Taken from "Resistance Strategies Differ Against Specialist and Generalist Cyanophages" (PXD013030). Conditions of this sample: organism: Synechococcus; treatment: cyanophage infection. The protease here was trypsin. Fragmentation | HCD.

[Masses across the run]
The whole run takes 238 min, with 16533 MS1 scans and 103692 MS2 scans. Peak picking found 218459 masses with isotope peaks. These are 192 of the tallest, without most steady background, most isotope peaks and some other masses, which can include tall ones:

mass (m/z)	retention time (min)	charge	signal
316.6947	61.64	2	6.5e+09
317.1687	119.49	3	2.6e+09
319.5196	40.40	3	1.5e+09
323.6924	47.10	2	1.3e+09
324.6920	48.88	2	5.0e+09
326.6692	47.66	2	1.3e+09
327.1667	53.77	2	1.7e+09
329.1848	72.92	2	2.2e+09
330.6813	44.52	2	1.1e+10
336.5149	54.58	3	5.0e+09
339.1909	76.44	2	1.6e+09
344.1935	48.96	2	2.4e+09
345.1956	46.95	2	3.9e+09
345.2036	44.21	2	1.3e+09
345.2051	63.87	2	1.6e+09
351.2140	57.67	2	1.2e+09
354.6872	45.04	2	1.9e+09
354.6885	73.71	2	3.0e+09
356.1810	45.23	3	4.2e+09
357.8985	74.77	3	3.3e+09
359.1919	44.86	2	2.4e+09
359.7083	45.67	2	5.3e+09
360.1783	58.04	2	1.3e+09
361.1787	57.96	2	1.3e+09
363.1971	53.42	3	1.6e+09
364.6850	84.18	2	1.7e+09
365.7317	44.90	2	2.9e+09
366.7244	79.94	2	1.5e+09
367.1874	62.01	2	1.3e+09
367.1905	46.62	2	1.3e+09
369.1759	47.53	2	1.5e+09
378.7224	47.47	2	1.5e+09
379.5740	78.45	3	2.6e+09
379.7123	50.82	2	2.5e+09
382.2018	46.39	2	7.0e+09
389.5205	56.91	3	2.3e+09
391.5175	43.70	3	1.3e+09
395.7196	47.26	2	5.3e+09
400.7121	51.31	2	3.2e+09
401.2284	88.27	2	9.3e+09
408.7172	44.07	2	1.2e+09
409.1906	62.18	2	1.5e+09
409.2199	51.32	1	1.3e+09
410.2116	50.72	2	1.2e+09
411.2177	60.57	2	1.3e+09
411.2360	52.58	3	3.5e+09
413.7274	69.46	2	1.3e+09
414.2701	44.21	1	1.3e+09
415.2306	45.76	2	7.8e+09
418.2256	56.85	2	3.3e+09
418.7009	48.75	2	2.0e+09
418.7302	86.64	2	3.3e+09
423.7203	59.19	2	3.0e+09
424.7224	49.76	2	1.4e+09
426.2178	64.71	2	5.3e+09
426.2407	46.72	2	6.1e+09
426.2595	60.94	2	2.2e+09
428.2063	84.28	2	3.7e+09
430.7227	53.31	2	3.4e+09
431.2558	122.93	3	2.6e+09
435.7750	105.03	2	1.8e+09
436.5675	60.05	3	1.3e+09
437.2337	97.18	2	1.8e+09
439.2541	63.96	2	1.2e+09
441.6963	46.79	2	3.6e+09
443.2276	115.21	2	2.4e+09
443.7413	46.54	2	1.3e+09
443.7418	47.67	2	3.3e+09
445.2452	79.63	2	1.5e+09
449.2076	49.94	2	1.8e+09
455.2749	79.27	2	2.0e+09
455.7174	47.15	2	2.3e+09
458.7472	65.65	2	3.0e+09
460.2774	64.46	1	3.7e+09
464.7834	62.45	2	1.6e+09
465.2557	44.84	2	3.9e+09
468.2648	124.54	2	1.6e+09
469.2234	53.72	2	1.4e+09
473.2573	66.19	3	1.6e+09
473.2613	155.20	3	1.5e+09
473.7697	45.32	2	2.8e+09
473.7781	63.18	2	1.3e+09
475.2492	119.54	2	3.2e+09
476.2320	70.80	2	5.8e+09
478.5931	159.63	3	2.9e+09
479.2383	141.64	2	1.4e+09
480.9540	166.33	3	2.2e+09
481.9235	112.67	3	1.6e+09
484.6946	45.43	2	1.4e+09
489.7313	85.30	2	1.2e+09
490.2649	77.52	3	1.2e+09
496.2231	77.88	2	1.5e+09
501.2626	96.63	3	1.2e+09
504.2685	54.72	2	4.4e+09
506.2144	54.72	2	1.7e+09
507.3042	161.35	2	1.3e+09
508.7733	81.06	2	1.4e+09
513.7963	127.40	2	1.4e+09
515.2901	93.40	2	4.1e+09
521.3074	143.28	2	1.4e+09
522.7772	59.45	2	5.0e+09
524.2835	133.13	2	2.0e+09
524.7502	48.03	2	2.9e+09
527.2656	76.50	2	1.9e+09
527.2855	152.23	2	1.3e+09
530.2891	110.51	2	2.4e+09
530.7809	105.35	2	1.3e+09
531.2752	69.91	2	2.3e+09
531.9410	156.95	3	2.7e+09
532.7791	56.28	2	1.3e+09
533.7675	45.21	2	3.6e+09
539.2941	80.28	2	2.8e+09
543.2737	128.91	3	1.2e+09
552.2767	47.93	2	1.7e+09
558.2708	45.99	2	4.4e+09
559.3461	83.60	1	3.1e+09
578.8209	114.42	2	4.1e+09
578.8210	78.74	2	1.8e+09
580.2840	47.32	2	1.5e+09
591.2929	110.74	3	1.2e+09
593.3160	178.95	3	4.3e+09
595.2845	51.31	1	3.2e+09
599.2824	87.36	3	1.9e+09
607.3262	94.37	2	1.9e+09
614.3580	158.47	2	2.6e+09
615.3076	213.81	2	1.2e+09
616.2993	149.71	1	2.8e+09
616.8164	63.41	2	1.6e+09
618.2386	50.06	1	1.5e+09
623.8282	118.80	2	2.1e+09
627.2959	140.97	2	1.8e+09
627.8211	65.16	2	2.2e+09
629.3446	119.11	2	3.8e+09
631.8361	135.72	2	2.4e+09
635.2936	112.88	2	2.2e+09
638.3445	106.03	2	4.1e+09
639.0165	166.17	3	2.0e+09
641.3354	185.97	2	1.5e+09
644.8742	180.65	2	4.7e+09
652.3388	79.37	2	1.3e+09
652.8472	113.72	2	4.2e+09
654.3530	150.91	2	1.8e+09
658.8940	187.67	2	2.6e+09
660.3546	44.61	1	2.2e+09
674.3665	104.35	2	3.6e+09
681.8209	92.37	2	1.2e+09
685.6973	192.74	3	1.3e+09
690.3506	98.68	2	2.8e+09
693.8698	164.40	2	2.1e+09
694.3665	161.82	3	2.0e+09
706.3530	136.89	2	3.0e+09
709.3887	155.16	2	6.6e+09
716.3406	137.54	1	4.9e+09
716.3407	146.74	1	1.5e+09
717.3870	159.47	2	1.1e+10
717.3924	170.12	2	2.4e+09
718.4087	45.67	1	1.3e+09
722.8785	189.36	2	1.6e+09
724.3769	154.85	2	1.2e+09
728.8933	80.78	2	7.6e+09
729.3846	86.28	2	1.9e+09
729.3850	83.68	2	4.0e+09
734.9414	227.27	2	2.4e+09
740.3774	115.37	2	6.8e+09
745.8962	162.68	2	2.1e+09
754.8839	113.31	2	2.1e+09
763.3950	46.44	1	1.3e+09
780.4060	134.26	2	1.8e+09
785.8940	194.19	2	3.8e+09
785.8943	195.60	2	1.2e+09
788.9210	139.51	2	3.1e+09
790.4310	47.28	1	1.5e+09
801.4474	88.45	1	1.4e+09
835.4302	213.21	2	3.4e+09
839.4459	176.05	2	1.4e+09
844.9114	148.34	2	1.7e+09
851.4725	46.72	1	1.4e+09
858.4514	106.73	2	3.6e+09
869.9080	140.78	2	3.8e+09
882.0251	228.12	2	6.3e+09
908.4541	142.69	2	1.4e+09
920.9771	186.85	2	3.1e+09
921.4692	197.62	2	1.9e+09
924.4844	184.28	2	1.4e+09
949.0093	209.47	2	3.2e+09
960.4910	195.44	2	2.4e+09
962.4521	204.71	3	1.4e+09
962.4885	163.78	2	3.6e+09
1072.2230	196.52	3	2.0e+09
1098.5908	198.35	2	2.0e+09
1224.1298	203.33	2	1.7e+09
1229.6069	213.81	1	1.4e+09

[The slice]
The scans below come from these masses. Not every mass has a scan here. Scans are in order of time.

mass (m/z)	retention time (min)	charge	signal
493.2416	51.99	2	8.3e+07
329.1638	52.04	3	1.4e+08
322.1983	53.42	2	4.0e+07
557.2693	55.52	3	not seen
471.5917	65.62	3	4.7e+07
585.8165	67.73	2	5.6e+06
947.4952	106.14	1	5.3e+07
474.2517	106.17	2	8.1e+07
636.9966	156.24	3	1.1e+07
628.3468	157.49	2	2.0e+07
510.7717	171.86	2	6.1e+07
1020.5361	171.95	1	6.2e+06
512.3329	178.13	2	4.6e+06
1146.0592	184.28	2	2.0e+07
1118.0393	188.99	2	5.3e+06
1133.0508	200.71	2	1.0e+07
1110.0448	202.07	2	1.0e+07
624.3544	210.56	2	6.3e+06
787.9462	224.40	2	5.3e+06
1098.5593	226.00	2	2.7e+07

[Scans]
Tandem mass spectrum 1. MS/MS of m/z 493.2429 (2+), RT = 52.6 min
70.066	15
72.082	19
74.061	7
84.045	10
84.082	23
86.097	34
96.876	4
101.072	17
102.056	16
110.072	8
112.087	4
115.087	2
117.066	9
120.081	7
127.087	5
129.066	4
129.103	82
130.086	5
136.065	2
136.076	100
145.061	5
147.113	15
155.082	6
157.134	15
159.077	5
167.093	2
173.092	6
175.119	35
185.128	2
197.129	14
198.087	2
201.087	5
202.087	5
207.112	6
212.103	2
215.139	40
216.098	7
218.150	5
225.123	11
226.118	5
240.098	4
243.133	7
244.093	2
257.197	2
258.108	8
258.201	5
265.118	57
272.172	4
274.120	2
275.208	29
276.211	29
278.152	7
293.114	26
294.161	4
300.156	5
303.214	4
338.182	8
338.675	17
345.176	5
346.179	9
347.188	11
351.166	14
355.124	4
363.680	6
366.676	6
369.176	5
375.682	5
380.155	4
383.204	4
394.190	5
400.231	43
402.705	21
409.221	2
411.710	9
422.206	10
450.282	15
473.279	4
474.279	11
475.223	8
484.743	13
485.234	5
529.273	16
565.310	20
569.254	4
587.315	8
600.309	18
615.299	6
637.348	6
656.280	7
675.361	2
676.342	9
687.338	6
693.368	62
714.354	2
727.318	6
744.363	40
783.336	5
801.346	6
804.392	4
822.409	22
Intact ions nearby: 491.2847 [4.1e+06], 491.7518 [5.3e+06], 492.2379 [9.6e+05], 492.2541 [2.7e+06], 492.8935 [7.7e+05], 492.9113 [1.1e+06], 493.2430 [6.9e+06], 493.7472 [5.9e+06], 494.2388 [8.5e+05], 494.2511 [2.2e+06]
Possible peptides:
1. YEQDFKR (99%)
Marked peaks:
E-H2O immonium 84.045
K-NH3 immonium 84.082
Q immonium 101.072
E immonium 102.056
R-NH3 immonium 112.087
F immonium 120.081
Y immonium 136.076
y(1) 175.119
a(2) 265.118
b(2) 293.114
y(2) 303.214
y(5)-H2O++ 338.182
y(5)-NH3++ 338.675
y(5)++ 347.188
y(6)-H2O++ 402.705
y(6)++ 411.710
y(3) 450.282
y(4) 565.310
y(5)-H2O 675.361
y(5)-NH3 676.342
y(5) 693.368
y(6)-H2O 804.392
y(6) 822.409

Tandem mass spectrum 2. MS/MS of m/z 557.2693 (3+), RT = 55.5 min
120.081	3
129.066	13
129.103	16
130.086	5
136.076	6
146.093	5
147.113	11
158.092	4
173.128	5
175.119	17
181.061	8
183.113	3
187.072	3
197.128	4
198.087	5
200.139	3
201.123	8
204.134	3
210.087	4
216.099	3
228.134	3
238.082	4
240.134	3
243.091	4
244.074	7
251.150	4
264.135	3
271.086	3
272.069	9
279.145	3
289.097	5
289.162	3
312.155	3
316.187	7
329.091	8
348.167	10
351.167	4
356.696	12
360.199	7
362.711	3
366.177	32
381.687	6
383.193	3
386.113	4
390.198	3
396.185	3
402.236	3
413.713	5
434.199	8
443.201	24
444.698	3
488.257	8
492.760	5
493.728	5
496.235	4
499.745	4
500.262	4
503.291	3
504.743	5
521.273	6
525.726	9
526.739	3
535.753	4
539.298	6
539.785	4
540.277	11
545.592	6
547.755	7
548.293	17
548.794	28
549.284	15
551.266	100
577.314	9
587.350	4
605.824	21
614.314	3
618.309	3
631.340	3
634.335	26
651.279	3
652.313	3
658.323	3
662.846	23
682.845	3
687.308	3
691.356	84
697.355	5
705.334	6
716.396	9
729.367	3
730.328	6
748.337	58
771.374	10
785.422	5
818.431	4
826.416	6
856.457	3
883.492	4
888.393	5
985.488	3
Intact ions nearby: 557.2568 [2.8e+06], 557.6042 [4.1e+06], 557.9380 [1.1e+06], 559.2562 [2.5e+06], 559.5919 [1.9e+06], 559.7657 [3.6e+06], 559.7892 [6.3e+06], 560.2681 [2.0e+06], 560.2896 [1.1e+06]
Possible peptides:
1. QC[Carbamidomethyl]GGGGGGRPNLAQAGGR (99%)
Marked peaks:
internal AG 129.066
y(1)-NH3 158.092
y(1) 175.119
internal NL-CO 200.139
internal NL 228.134
b(2)-H2O 271.086
b(2)-NH3 272.069
b(2) 289.097
y(3) 289.162
b(3)-NH3 329.091
y(4) 360.199
b(4)-NH3 386.113
y(5) 488.257
p-H2O+++ 551.266
y(12)++ 577.314
y(13)++ 605.824
y(14)++ 634.335
y(15)++ 662.846
y(16)-NH3++ 682.845
y(16)++ 691.356
y(17)++ 771.374

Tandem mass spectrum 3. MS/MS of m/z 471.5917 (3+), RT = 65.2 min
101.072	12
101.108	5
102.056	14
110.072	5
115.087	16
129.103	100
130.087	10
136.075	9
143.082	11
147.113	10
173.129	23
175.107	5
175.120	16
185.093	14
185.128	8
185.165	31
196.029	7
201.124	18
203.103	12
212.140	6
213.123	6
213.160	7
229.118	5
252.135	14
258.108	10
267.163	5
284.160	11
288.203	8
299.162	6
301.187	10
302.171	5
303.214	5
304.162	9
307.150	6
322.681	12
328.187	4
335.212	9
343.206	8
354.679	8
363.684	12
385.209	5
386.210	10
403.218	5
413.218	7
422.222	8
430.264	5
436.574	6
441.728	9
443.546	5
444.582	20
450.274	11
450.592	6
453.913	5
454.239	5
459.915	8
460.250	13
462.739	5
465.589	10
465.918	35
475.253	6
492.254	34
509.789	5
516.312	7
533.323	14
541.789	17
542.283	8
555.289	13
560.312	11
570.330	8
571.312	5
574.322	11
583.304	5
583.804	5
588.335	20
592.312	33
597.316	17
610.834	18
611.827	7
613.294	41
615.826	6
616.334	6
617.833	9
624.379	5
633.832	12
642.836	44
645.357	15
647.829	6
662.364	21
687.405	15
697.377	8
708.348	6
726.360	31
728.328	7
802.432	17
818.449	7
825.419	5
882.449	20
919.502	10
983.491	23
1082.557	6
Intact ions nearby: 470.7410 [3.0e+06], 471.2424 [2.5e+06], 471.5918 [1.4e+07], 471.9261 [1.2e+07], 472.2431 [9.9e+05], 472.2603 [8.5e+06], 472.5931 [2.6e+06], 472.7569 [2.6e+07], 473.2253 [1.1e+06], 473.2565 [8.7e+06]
Possible peptides:
1. KTTVTGVEM[Oxidation]FRK (99%)
Marked peaks:
a(1) 101.108
E immonium 102.056
y(1)-H2O 129.103
y(1)-NH3 130.087
y(1) 147.113
b(2)-H2O 212.140
b(2)-NH3 213.123
y(4)-CH4SO++ 267.163
internal TTV-H2O 284.160
y(4)++ 299.162
internal TTV 302.171
y(2) 303.214
y(5)-H2O++ 354.679
y(5)++ 363.684
internal TTVT 403.218
y(6)++ 413.218
b(4) 430.264
y(7)++ 441.728
y(3) 450.274
y(8)-CH4SO++ 460.250
p-H2O+++ 465.589
p-NH3+++ 465.918
y(8)++ 492.254
y(9)-CH4SO++ 509.789
y(4)-CH4SO 533.323
y(9)++ 541.789
y(10)-CH4SO++ 560.312
b(6)-H2O 570.330
b(6)-NH3 571.312
y(10)-H2O++ 583.304
y(10)-NH3++ 583.804
b(6) 588.335
y(10)++ 592.312
y(4) 597.316
y(11)-CH4SO++ 610.834
b(11)++ 633.832
y(11)++ 642.836
y(5)-CH4SO 662.364
b(7) 687.405
y(5)-H2O 708.348
y(5) 726.360
y(7)-CH4SO 818.449
y(6) 825.419
y(7) 882.449
y(8)-CH4SO 919.502
y(8) 983.491
y(9) 1082.557

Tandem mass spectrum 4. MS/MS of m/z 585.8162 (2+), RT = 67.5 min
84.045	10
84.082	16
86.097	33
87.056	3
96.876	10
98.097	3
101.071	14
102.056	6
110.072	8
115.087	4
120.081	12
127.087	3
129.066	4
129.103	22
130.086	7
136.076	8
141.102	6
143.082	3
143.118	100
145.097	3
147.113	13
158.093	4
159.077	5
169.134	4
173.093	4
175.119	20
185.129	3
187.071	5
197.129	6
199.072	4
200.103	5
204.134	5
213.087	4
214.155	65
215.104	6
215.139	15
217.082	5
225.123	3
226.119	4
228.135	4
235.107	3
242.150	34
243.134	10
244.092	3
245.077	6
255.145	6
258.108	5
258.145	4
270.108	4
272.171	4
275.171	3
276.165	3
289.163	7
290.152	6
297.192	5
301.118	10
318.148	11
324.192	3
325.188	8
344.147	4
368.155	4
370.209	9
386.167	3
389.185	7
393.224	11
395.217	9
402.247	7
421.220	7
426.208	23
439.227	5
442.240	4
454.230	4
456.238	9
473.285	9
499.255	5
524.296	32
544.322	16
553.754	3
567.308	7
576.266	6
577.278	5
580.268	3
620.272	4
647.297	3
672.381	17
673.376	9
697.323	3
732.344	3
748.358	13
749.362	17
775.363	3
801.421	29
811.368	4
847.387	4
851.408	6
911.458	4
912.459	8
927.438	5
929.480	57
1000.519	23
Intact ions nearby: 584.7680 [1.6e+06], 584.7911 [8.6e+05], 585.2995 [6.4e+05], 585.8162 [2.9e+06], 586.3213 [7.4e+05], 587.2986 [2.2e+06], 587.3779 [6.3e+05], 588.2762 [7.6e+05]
Possible peptides:
1. [Carbamidomethyl]-LAQEQAALNR (80%)
Marked peaks:
E-H2O immonium 84.045
L/I immonium 86.097
N immonium 87.056
Q immonium 101.071
E immonium 102.056
internal AA-CO 115.087
internal AA 143.082
a(1) 143.118
y(1)-NH3 158.093
y(1) 175.119
internal AL 185.129
internal AQ 200.103
a(2) 214.155
internal LN 228.135
b(2) 242.150
internal QE 258.108
y(2) 289.163
internal QEQ-H2O 368.155
b(3) 370.209
internal QEQ 386.167
y(3) 402.247
y(8)-H2O++ 456.238
y(4) 473.285
b(4) 499.255
y(5) 544.322
y(6) 672.381
y(7) 801.421
y(8)-NH3 912.459
y(8) 929.480
y(9) 1000.519

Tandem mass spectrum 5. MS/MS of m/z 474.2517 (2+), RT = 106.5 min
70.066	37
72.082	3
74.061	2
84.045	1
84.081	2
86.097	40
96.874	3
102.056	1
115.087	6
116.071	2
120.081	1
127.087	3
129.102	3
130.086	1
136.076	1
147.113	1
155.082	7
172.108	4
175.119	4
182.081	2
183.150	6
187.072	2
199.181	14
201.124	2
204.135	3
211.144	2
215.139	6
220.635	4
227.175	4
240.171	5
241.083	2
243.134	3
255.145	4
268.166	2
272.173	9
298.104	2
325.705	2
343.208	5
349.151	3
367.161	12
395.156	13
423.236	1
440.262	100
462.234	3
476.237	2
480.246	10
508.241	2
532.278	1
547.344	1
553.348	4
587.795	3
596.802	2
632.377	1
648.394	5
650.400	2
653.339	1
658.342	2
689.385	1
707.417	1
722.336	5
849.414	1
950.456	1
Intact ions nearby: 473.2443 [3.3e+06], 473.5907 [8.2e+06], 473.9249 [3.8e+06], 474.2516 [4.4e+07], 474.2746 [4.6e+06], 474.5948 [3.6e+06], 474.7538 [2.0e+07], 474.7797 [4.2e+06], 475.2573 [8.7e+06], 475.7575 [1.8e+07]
Possible peptides:
1. [Gln->pyro-Glu]-QEGPLPAPR (99%)
Marked peaks:
P immonium 70.066
a(1) 84.045
L/I immonium 86.097
E immonium 102.056
internal GP-CO 127.087
internal GP 155.082
y(1) 175.119
internal PL-CO 183.150
internal EG 187.072
internal PL 211.144
y(4)++ 220.635
b(2) 241.083
y(2)-NH3 255.145
internal GPL 268.166
y(2) 272.173
b(3) 298.104
y(6)++ 325.705
y(3) 343.208
a(4) 367.161
b(4) 395.156
y(4)-NH3 423.236
y(4) 440.262
a(5) 480.246
b(5) 508.241
y(5) 553.348
y(6) 650.400
y(7) 707.417

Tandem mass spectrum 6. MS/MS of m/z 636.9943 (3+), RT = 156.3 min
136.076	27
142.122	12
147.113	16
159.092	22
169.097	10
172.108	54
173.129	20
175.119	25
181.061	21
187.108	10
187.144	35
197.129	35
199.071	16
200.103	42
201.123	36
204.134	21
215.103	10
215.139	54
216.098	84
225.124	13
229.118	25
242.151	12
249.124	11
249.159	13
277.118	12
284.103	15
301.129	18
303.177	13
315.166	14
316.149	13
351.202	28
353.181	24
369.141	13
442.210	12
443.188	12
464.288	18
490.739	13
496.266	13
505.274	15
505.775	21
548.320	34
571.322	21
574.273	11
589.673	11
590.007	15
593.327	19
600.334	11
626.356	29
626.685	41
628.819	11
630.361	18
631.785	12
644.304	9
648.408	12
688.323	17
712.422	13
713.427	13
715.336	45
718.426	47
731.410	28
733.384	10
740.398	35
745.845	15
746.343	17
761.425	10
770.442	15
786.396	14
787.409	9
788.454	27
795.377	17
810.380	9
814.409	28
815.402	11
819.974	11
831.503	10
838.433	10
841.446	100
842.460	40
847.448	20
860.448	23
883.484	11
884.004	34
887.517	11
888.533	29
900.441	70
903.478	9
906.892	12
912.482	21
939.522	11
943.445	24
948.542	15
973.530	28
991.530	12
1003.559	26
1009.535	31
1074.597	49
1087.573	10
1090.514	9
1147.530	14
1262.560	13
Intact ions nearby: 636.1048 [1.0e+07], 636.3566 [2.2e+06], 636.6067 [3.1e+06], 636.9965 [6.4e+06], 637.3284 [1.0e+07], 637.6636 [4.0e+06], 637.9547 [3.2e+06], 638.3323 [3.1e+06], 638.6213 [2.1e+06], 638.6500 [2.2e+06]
Possible peptides:
1. SQVEKVDNPATFELFGK (99%)
Marked peaks:
y(1) 147.113
y(2)-NH3 187.108
b(2)-NH3 199.071
y(2) 204.134
b(2) 216.098
b(3) 315.166
y(3) 351.202
b(8)-NH3++ 442.210
y(4) 464.288
b(9)-NH3++ 490.739
y(9)-H2O++ 496.266
y(9)++ 505.274
y(5) 593.327
y(13)++ 733.384
y(6) 740.398
b(7) 786.396
y(15)-H2O++ 838.433
y(7) 841.446
y(15)++ 847.448
b(8) 900.441
y(8) 912.482
y(9)-H2O 991.530
y(9) 1009.535

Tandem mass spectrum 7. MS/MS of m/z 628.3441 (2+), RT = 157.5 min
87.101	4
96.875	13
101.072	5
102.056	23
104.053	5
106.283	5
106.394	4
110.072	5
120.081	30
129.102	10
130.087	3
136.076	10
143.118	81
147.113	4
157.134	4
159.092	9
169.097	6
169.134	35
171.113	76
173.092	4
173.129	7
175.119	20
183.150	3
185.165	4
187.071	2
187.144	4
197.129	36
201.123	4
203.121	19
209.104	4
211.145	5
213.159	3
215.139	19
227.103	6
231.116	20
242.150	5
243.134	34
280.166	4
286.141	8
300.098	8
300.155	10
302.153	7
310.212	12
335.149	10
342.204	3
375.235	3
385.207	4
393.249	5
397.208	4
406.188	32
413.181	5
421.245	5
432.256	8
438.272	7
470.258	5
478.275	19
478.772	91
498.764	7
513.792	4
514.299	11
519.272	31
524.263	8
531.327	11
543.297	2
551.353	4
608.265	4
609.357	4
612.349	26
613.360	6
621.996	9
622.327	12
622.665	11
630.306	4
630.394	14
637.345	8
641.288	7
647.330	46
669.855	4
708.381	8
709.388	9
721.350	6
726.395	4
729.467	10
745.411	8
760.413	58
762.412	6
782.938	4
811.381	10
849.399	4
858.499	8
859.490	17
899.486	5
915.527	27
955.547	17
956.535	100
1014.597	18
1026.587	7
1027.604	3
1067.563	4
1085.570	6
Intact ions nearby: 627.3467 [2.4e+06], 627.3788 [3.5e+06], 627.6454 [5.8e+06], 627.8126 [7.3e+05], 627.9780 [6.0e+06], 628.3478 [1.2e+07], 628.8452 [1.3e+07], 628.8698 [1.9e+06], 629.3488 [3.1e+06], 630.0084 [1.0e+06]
Possible peptides:
1. GLEPVLQLAC[Carbamidomethyl]R (99%)
Marked peaks:
Q immonium 101.072
E immonium 102.056
a(2) 143.118
internal PV-CO 169.134
b(2) 171.113
y(1) 175.119
internal VL-CO 185.165
internal PV 197.129
internal VL 213.159
internal EP 227.103
internal LQ 242.150
b(3) 300.155
internal PVL 310.212
y(2) 335.149
b(4) 397.208
y(3) 406.188
internal PVLQ 438.272
y(8)-NH3++ 470.258
y(8)++ 478.772
y(4) 519.272
y(9)++ 543.297
internal PVLQL 551.353
b(6) 609.357
y(5)-NH3 630.306
y(5) 647.330
y(6) 760.413
y(7) 859.490
y(8) 956.535
y(9)-H2O 1067.563
y(9) 1085.570
Probable co-eluting peptide: LEVGEVVVGTVR, charge 2, m/z 628.87; its peaks: b(2) 243.134, b(3) 342.204, y(3) 375.235, y(4) 432.256, y(5) 531.327, y(6) 630.394, y(7) 729.467, y(8) 858.499, y(9) 915.527, y(10) 1014.597

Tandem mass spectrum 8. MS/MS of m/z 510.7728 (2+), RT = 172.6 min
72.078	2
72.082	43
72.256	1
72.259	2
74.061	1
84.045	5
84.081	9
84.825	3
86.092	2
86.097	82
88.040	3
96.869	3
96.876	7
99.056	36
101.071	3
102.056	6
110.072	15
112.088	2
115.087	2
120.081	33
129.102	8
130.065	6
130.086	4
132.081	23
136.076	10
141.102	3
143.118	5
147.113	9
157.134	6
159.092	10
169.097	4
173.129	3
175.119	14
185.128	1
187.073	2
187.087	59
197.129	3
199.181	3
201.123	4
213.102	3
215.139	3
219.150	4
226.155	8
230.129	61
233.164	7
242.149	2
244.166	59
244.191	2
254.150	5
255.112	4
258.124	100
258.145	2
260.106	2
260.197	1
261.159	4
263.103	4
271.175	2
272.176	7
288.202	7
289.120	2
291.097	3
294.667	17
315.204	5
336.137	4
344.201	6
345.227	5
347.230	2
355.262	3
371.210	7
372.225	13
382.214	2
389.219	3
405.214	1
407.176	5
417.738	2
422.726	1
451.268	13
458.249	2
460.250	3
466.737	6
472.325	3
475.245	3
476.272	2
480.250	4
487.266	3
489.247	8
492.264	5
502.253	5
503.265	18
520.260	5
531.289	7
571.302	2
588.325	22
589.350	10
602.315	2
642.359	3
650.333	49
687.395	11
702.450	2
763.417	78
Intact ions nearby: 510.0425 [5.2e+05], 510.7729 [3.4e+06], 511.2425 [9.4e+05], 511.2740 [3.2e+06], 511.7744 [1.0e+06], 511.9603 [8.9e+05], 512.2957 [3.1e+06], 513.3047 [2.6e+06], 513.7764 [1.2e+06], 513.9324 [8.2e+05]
Possible peptides:
1. AWLFMGAPK (99%)
Marked peaks:
K-NH3 immonium 84.081
L/I immonium 86.097
F immonium 120.081
y(1)-H2O 129.102
y(1)-NH3 130.086
internal AP-CO 141.102
y(1) 147.113
W immonium 159.092
internal AP 169.097
y(2)-H2O 226.155
a(2) 230.129
internal LF-CO 233.164
y(2) 244.166
b(2) 258.124
internal MGA 260.106
internal LF 261.159
y(3) 315.204
internal FMG 336.137
b(3) 371.210
y(4) 372.225
y(7)++ 382.214
internal FMGA 407.176
y(8)-NH3++ 466.737
p-NH3++ 502.253
y(5) 503.265
y(6) 650.333
y(7) 763.417

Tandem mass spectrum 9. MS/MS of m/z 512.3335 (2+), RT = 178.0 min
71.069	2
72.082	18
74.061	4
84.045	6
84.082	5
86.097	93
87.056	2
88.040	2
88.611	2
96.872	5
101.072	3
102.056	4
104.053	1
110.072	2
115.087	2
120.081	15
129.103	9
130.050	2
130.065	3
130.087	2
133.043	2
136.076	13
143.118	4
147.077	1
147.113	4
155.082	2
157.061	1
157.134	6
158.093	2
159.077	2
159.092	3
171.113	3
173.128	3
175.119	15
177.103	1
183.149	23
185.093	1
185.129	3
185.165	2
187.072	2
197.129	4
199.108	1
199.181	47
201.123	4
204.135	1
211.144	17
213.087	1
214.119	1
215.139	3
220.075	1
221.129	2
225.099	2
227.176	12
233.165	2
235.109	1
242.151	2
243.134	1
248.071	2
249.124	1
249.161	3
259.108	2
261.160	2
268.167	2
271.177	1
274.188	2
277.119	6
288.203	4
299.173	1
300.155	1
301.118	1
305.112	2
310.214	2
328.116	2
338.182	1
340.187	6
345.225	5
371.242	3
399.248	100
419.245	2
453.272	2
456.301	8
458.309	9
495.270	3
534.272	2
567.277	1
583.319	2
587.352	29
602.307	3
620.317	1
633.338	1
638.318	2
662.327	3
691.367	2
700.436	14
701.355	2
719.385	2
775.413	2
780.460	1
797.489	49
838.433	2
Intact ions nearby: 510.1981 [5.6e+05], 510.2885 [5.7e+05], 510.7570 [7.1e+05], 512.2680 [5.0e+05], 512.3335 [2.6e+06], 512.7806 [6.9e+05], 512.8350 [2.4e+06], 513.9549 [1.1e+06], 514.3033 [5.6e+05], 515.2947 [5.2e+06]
Possible peptides:
1. LIPLELGLR (99%)
Marked peaks:
E-H2O immonium 84.045
L/I immonium 86.097
E immonium 102.056
internal LG-CO 143.118
y(1)-NH3 158.093
internal LG 171.113
y(1) 175.119
internal IP-CO 183.149
a(2) 199.181
internal IP 211.144
internal LE-CO 215.139
b(2) 227.176
internal LE 243.134
y(2)-NH3 271.177
y(2) 288.203
internal ELG 300.155
internal PLE 340.187
y(3) 345.225
y(7)++ 399.248
internal IPLE 453.272
y(4) 458.309
y(5) 587.352
y(6) 700.436
y(7)-NH3 780.460
y(7) 797.489

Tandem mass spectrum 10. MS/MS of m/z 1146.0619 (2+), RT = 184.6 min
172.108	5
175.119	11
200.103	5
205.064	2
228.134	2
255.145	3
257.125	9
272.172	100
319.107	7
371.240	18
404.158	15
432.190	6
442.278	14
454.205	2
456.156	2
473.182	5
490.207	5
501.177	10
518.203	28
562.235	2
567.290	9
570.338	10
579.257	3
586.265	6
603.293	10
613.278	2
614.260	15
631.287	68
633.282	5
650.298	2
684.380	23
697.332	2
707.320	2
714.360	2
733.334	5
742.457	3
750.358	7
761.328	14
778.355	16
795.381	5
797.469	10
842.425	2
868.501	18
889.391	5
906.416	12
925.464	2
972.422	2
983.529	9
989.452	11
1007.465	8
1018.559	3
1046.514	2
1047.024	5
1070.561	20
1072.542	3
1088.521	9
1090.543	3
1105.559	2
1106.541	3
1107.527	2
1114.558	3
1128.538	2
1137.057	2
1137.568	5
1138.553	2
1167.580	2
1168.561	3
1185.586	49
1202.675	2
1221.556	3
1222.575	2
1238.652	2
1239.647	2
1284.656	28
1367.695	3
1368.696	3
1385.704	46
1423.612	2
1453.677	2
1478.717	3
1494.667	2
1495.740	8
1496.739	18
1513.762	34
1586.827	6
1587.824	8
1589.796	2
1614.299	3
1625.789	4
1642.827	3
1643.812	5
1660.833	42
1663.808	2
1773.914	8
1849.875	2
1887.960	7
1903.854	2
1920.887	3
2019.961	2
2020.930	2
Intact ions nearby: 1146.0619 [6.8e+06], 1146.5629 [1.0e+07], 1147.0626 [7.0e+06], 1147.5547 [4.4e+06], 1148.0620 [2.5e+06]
Possible peptides:
1. [Carbamidomethyl]-AAGM[Oxidation]NLFQTVDSDALNQAVPR (30%)
Marked peaks:
a(2) 172.108
y(1) 175.119
b(2) 200.103
internal GM[Oxidation] 205.064
internal NL 228.134
y(2)-NH3 255.145
b(3) 257.125
y(2) 272.172
internal GM[Oxidation]N 319.107
y(3) 371.240
b(4) 404.158
internal GM[Oxidation]NL 432.190
y(4) 442.278
b(5)-CH4SO 454.205
a(5) 490.207
b(5)-NH3 501.177
b(5) 518.203
b(6)-CH4SO 567.290
y(5) 570.338
a(6) 603.293
b(6)-H2O 613.278
b(6)-NH3 614.260
b(6) 631.287
y(6) 684.380
b(7)-CH4SO 714.360
a(7) 750.358
b(7)-NH3 761.328
b(7) 778.355
y(7) 797.469
y(8) 868.501
b(8)-NH3 889.391
b(8) 906.416
y(9) 983.529
b(9)-H2O 989.452
b(9) 1007.465
y(19)++ 1046.514
y(19)++ M+1 1047.024
y(10) 1070.561
b(10)-H2O 1088.521
b(10) 1106.541
p-H2O++ 1137.057
p-H2O++ M+1 1137.568
y(11)-H2O 1167.580
y(11)-NH3 1168.561
y(11) 1185.586
b(11) 1221.556
y(12) 1284.656
y(13)-H2O 1367.695
y(13)-H2O M+1 1368.696
y(13) 1385.704
b(13) 1423.612
b(14) 1494.667
y(14)-H2O 1495.740
y(14)-NH3 1496.739
y(14) 1513.762
y(15)-H2O 1642.827
y(15)-NH3 1643.812
y(15) 1660.833
y(16) 1773.914
y(17) 1887.960
b(18)-NH3 1903.854
b(18) 1920.887
b(19) 2019.961

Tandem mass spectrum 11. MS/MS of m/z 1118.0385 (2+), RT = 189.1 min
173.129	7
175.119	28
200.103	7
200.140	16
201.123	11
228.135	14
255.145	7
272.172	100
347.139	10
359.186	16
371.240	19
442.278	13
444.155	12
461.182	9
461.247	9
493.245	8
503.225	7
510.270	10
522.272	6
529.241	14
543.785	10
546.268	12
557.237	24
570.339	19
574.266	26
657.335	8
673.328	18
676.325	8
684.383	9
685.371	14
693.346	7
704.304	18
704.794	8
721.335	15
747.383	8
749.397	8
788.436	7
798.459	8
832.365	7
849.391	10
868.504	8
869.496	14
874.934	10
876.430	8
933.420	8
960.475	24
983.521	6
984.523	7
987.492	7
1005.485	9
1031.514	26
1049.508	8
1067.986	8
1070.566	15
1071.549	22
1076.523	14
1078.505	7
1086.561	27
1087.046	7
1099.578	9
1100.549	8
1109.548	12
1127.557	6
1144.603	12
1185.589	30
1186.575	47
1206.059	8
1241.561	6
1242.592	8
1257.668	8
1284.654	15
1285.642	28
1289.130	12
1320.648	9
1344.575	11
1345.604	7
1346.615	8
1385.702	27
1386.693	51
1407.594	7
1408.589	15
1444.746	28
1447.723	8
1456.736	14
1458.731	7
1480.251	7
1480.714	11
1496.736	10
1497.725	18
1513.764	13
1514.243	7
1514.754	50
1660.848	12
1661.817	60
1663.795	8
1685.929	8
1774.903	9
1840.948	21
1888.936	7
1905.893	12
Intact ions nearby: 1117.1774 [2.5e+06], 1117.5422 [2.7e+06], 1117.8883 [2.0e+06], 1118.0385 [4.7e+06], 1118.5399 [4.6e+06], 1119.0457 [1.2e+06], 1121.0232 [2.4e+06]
Possible peptides:
1. AAGM[Oxidation]NLFQTVDSDALN[Deamidated]QAVPR (95%)
Marked peaks:
internal TV-CO 173.129
y(1) 175.119
b(3) 200.103
internal NL-CO 200.140
internal TV 201.123
internal NL 228.135
y(2)-NH3 255.145
y(2) 272.172
b(4) 347.139
y(3) 371.240
y(4) 442.278
b(5)-NH3 444.155
b(5) 461.182
b(6)-CH4SO 510.270
a(6) 546.268
b(6)-NH3 557.237
y(5) 570.339
b(6) 574.266
b(7)-CH4SO 657.335
y(6) 685.371
b(7)-NH3 704.304
b(7) 721.335
y(7) 798.459
b(8)-NH3 832.365
b(8) 849.391
y(8) 869.496
b(9)-NH3 933.420
y(9) 984.523
b(10)-H2O 1031.514
b(10) 1049.508
y(10) 1071.549
y(11) 1186.575
y(12) 1285.642
y(13) 1386.693
y(14)-H2O 1496.736
y(14)-NH3 1497.725
y(14) 1514.754
y(15) 1661.817
y(16) 1774.903
y(17) 1888.936

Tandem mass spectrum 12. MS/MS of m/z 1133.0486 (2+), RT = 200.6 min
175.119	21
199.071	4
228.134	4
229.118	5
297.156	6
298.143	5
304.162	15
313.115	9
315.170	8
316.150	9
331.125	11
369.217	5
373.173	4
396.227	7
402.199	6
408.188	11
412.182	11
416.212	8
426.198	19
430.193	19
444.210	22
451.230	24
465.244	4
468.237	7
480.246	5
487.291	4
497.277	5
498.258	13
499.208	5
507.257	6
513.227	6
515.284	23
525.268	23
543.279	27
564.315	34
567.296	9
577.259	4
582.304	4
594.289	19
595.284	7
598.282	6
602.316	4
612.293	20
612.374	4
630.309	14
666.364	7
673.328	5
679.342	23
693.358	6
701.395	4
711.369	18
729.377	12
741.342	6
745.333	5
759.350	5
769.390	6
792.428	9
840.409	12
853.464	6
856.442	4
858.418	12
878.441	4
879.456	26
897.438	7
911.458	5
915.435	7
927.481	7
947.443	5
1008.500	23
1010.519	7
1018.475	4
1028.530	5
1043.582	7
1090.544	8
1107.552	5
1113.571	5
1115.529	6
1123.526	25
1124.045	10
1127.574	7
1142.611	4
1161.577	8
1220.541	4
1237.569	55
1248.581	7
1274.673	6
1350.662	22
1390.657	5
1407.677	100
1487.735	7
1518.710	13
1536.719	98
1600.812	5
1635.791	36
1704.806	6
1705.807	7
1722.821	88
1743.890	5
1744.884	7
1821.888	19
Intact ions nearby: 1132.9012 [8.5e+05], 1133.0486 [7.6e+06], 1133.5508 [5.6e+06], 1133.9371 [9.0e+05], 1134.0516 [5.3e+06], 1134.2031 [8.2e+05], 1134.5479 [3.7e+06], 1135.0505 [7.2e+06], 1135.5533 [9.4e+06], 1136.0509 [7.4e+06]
Possible peptides:
1. LGGSEVSVEGLNDESLDLFER (99%)
Marked peaks:
y(1) 175.119
b(3) 228.134
internal EV 229.118
b(4)-H2O 297.156
y(2) 304.162
b(4) 315.170
internal SEV 316.150
internal GGSE 331.125
internal GSEV 373.173
a(5) 416.212
b(5)-H2O 426.198
b(5) 444.210
y(3) 451.230
a(6) 515.284
b(6)-H2O 525.268
b(6) 543.279
y(4) 564.315
a(7) 602.316
b(7)-H2O 612.293
b(7) 630.309
y(5) 679.342
b(8)-H2O 711.369
b(8) 729.377
y(6) 792.428
b(9)-H2O 840.409
b(9) 858.418
y(7) 879.456
b(10)-H2O 897.438
b(10) 915.435
y(8) 1008.500
b(11)-H2O 1010.519
b(11) 1028.530
y(9) 1123.526
p-H2O++ 1124.045
y(10)-NH3 1220.541
y(10) 1237.569
y(11) 1350.662
y(12)-NH3 1390.657
y(12) 1407.677
y(13)-H2O 1518.710
y(13) 1536.719
y(14) 1635.791
y(15)-H2O 1704.806
y(15)-NH3 1705.807
y(15) 1722.821
y(16) 1821.888

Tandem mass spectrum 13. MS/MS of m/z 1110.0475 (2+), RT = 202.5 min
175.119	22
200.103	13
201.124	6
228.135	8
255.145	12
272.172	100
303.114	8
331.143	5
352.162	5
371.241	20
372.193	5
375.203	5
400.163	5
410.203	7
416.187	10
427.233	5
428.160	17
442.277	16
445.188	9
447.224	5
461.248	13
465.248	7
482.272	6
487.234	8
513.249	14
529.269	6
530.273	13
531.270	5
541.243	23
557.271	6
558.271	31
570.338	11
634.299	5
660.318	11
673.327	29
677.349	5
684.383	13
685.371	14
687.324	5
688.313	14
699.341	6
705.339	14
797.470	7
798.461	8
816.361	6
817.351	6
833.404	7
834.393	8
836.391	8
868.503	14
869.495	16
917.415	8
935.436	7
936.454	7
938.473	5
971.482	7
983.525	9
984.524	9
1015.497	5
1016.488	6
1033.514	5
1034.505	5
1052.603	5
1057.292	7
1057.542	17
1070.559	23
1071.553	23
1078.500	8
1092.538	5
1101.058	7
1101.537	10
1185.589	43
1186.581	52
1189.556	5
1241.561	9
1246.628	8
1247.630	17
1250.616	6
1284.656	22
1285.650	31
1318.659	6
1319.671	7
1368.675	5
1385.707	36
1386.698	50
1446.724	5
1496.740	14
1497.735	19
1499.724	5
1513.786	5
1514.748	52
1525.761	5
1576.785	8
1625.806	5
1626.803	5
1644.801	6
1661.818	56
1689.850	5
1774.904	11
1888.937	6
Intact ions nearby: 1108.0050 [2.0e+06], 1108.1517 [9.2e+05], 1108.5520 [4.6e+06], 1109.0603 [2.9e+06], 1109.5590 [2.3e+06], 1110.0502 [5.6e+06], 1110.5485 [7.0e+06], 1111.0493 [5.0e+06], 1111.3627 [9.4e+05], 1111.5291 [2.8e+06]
Relative to scan 11, this peptide measures about 15.98 Da lighter. Recurring here: that scan's y(2), y(3), y(4), y(5), y(14), y(15), y(16) and y(17). Shifted by that mass: that scan's b(6) to 558.271, b(7) to 705.339.
Possible peptides:
1. AAGMNLFQ[Deamidated]TVDSDALNQAVPR (98%)
Marked peaks:
y(1) 175.119
b(3) 200.103
internal TV 201.124
internal NL 228.135
y(2)-NH3 255.145
y(2) 272.172
internal GMN 303.114
b(4) 331.143
y(3) 371.241
internal NLF 375.203
internal ALNQ 427.233
b(5)-NH3 428.160
y(4) 442.277
b(5) 445.188
a(6) 530.273
b(6)-NH3 541.243
b(6) 558.271
y(5) 570.338
a(7) 677.349
y(6) 684.383
b(7)-H2O 687.324
b(7)-NH3 688.313
b(7) 705.339
y(7) 797.470
b(8)-NH3 817.351
b(8) 834.393
y(8) 868.503
b(9)-H2O 917.415
b(9) 935.436
y(17)-NH3++ 936.454
y(9) 983.525
y(9) M+1 984.524
b(10)-H2O 1016.488
b(10) 1034.505
y(10) 1070.559
y(10) M+1 1071.553
p-NH3++ 1101.537
y(11) 1185.589
y(12) 1284.656
y(12) M+1 1285.650
y(13)-NH3 1368.675
y(13) 1385.707
y(14)-H2O 1496.740
y(14)-NH3 1497.735
y(14) 1514.748
y(15)-NH3 1644.801
y(15) 1661.818
y(16) 1774.904
y(17) 1888.937

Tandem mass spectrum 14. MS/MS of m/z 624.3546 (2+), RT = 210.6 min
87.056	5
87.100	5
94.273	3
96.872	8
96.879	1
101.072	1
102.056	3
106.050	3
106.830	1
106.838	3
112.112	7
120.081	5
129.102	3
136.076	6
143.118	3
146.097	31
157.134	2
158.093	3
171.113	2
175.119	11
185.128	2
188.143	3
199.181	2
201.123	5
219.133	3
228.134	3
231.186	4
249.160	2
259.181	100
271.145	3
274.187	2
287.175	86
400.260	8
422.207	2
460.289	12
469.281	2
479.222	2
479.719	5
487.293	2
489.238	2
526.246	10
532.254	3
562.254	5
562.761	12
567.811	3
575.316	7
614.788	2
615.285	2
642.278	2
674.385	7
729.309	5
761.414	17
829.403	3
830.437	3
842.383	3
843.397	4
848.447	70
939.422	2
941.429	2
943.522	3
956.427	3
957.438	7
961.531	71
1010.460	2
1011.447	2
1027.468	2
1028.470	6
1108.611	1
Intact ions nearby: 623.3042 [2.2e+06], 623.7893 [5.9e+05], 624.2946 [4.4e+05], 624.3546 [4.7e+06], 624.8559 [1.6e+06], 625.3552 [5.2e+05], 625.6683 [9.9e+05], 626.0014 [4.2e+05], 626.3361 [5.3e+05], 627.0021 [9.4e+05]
Possible peptides:
1. [Delta:H(2)C(2)]-IFISSVDSVVR (75%)
Marked peaks:
a(1) 112.112
F immonium 120.081
y(1)-NH3 158.093
y(1) 175.119
internal IS 201.123
a(2) 259.181
y(2) 274.187
b(2) 287.175
b(3) 400.260
y(4) 460.289
b(4)-H2O 469.281
b(4) 487.293
y(5) 575.316
y(6) 674.385
y(7) 761.414
y(8)-H2O 830.437
y(8) 848.447
y(9)-H2O 943.522
y(9) 961.531
y(10) 1108.611

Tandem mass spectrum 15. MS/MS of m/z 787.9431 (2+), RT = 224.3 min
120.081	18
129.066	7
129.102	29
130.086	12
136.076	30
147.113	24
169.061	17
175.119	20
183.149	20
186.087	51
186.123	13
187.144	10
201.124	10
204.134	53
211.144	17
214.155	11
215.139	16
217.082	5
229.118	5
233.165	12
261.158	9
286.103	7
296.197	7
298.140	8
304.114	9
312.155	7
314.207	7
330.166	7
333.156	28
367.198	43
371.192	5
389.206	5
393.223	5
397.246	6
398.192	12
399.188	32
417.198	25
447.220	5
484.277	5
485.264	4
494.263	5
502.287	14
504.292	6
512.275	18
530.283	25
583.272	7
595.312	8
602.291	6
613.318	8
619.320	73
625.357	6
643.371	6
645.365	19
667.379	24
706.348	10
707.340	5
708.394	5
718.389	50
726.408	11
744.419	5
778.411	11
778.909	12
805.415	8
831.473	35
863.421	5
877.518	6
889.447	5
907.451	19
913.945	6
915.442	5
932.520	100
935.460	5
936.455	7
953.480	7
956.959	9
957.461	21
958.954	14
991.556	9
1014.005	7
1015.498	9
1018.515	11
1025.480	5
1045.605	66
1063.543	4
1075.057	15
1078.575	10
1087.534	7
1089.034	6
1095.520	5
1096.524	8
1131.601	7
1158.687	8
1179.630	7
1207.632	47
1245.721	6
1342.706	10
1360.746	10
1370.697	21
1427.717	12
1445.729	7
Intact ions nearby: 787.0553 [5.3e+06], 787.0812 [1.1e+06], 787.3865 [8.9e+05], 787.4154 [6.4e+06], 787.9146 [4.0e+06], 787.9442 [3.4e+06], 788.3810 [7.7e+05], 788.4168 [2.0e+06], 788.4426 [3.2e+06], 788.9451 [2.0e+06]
Possible peptides:
1. ITDSLITLVPEAFR (99%)
Marked peaks:
F immonium 120.081
y(1) 175.119
a(2) 187.144
b(2) 215.139
internal TDS-H2O 286.103
internal SLI-H2O 296.197
internal PEA 298.140
internal TDS 304.114
b(3)-H2O 312.155
internal SLI 314.207
b(3) 330.166
a(4) 389.206
y(3) 393.223
b(4)-H2O 399.188
b(4) 417.198
a(5) 502.287
b(5)-H2O 512.275
b(5) 530.283
y(5)-NH3 602.291
y(5) 619.320
b(6)-H2O 625.357
b(6) 643.371
y(6) 718.389
b(7)-H2O 726.408
b(7) 744.419
y(7) 831.473
y(8) 932.520
y(9) 1045.605
y(10) 1158.687
y(11) 1245.721
y(12) 1360.746

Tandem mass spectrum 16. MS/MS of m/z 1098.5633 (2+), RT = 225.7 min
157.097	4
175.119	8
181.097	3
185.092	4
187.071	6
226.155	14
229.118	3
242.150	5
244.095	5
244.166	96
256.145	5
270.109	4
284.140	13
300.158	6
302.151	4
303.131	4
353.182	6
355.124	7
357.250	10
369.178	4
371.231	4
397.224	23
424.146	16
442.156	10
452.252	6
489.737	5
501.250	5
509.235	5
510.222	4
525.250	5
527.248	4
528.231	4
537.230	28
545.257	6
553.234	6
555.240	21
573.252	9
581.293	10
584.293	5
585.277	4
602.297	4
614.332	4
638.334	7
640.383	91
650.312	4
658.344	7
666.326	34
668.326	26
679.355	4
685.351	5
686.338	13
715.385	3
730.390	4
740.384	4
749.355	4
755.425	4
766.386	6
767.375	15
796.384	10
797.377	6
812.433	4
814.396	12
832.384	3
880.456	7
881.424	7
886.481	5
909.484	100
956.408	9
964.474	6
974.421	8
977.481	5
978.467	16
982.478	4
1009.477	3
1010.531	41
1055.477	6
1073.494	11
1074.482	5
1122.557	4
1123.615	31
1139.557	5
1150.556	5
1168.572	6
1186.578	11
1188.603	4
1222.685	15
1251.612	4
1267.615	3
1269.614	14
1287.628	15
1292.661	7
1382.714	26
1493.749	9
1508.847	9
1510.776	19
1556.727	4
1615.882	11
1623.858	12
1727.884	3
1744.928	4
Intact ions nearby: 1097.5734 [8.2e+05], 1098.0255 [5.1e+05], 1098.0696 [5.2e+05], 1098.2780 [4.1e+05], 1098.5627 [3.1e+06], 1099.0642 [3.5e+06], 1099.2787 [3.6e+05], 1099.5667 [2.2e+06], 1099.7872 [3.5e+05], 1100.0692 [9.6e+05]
Possible peptides:
1. EGEGSLLQC[Carbamidomethyl]VLTPGDPWIPK (90%)
Marked peaks:
b(2) 187.071
y(2)-H2O 226.155
internal LQ 242.150
internal GEG 244.095
y(2) 244.166
internal PW-CO 256.145
internal PGD 270.109
internal PW 284.140
b(4)-H2O 355.124
y(3) 357.250
internal GSLL 371.231
internal PWI 397.224
b(5)-H2O 442.156
internal LQC[Carbamidomethyl]V 501.250
a(6) 545.257
b(6)-H2O 555.240
b(6) 573.252
y(5) 640.383
a(7) 658.344
internal PGDPWI 666.326
b(7)-H2O 668.326
b(7) 686.338
b(8)-H2O 796.384
y(7) 812.433
b(8) 814.396
y(8) 909.484
b(9)-H2O 956.408
b(9) 974.421
y(9) 1010.531
b(10)-H2O 1055.477
b(10) 1073.494
y(10) 1123.615
b(11)-H2O 1168.572
b(11) 1186.578
y(11) 1222.685
b(12)-H2O 1269.614
b(12) 1287.628
y(12) 1382.714
y(13)-NH3 1493.749
y(13) 1510.776
b(15) 1556.727
y(14) 1623.858

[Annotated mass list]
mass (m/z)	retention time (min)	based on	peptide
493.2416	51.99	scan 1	YEQDFKR
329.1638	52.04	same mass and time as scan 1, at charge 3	YEQDFKR
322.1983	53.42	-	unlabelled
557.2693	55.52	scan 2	QC[Carbamidomethyl]GGGGGGRPNLAQAGGR
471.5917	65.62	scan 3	KTTVTGVEM[Oxidation]FRK
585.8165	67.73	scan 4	[Carbamidomethyl]-LAQEQAALNR (uncertain)
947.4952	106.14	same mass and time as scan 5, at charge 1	[Gln->pyro-Glu]-QEGPLPAPR
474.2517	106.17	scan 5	[Gln->pyro-Glu]-QEGPLPAPR
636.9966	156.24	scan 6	SQVEKVDNPATFELFGK
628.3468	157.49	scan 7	GLEPVLQLAC[Carbamidomethyl]R
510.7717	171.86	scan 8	AWLFMGAPK
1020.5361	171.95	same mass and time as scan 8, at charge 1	AWLFMGAPK
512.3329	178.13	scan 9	LIPLELGLR
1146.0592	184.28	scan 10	[Carbamidomethyl]-AAGM[Oxidation]NLFQTVDSDALNQAVPR (only a guess)
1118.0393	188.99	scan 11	AAGM[Oxidation]NLFQTVDSDALN[Deamidated]QAVPR
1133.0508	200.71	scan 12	LGGSEVSVEGLNDESLDLFER
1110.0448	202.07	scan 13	AAGMNLFQ[Deamidated]TVDSDALNQAVPR
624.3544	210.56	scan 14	[Delta:H(2)C(2)]-IFISSVDSVVR (uncertain)
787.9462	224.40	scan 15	ITDSLITLVPEAFR
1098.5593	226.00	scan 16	EGEGSLLQC[Carbamidomethyl]VLTPGDPWIPK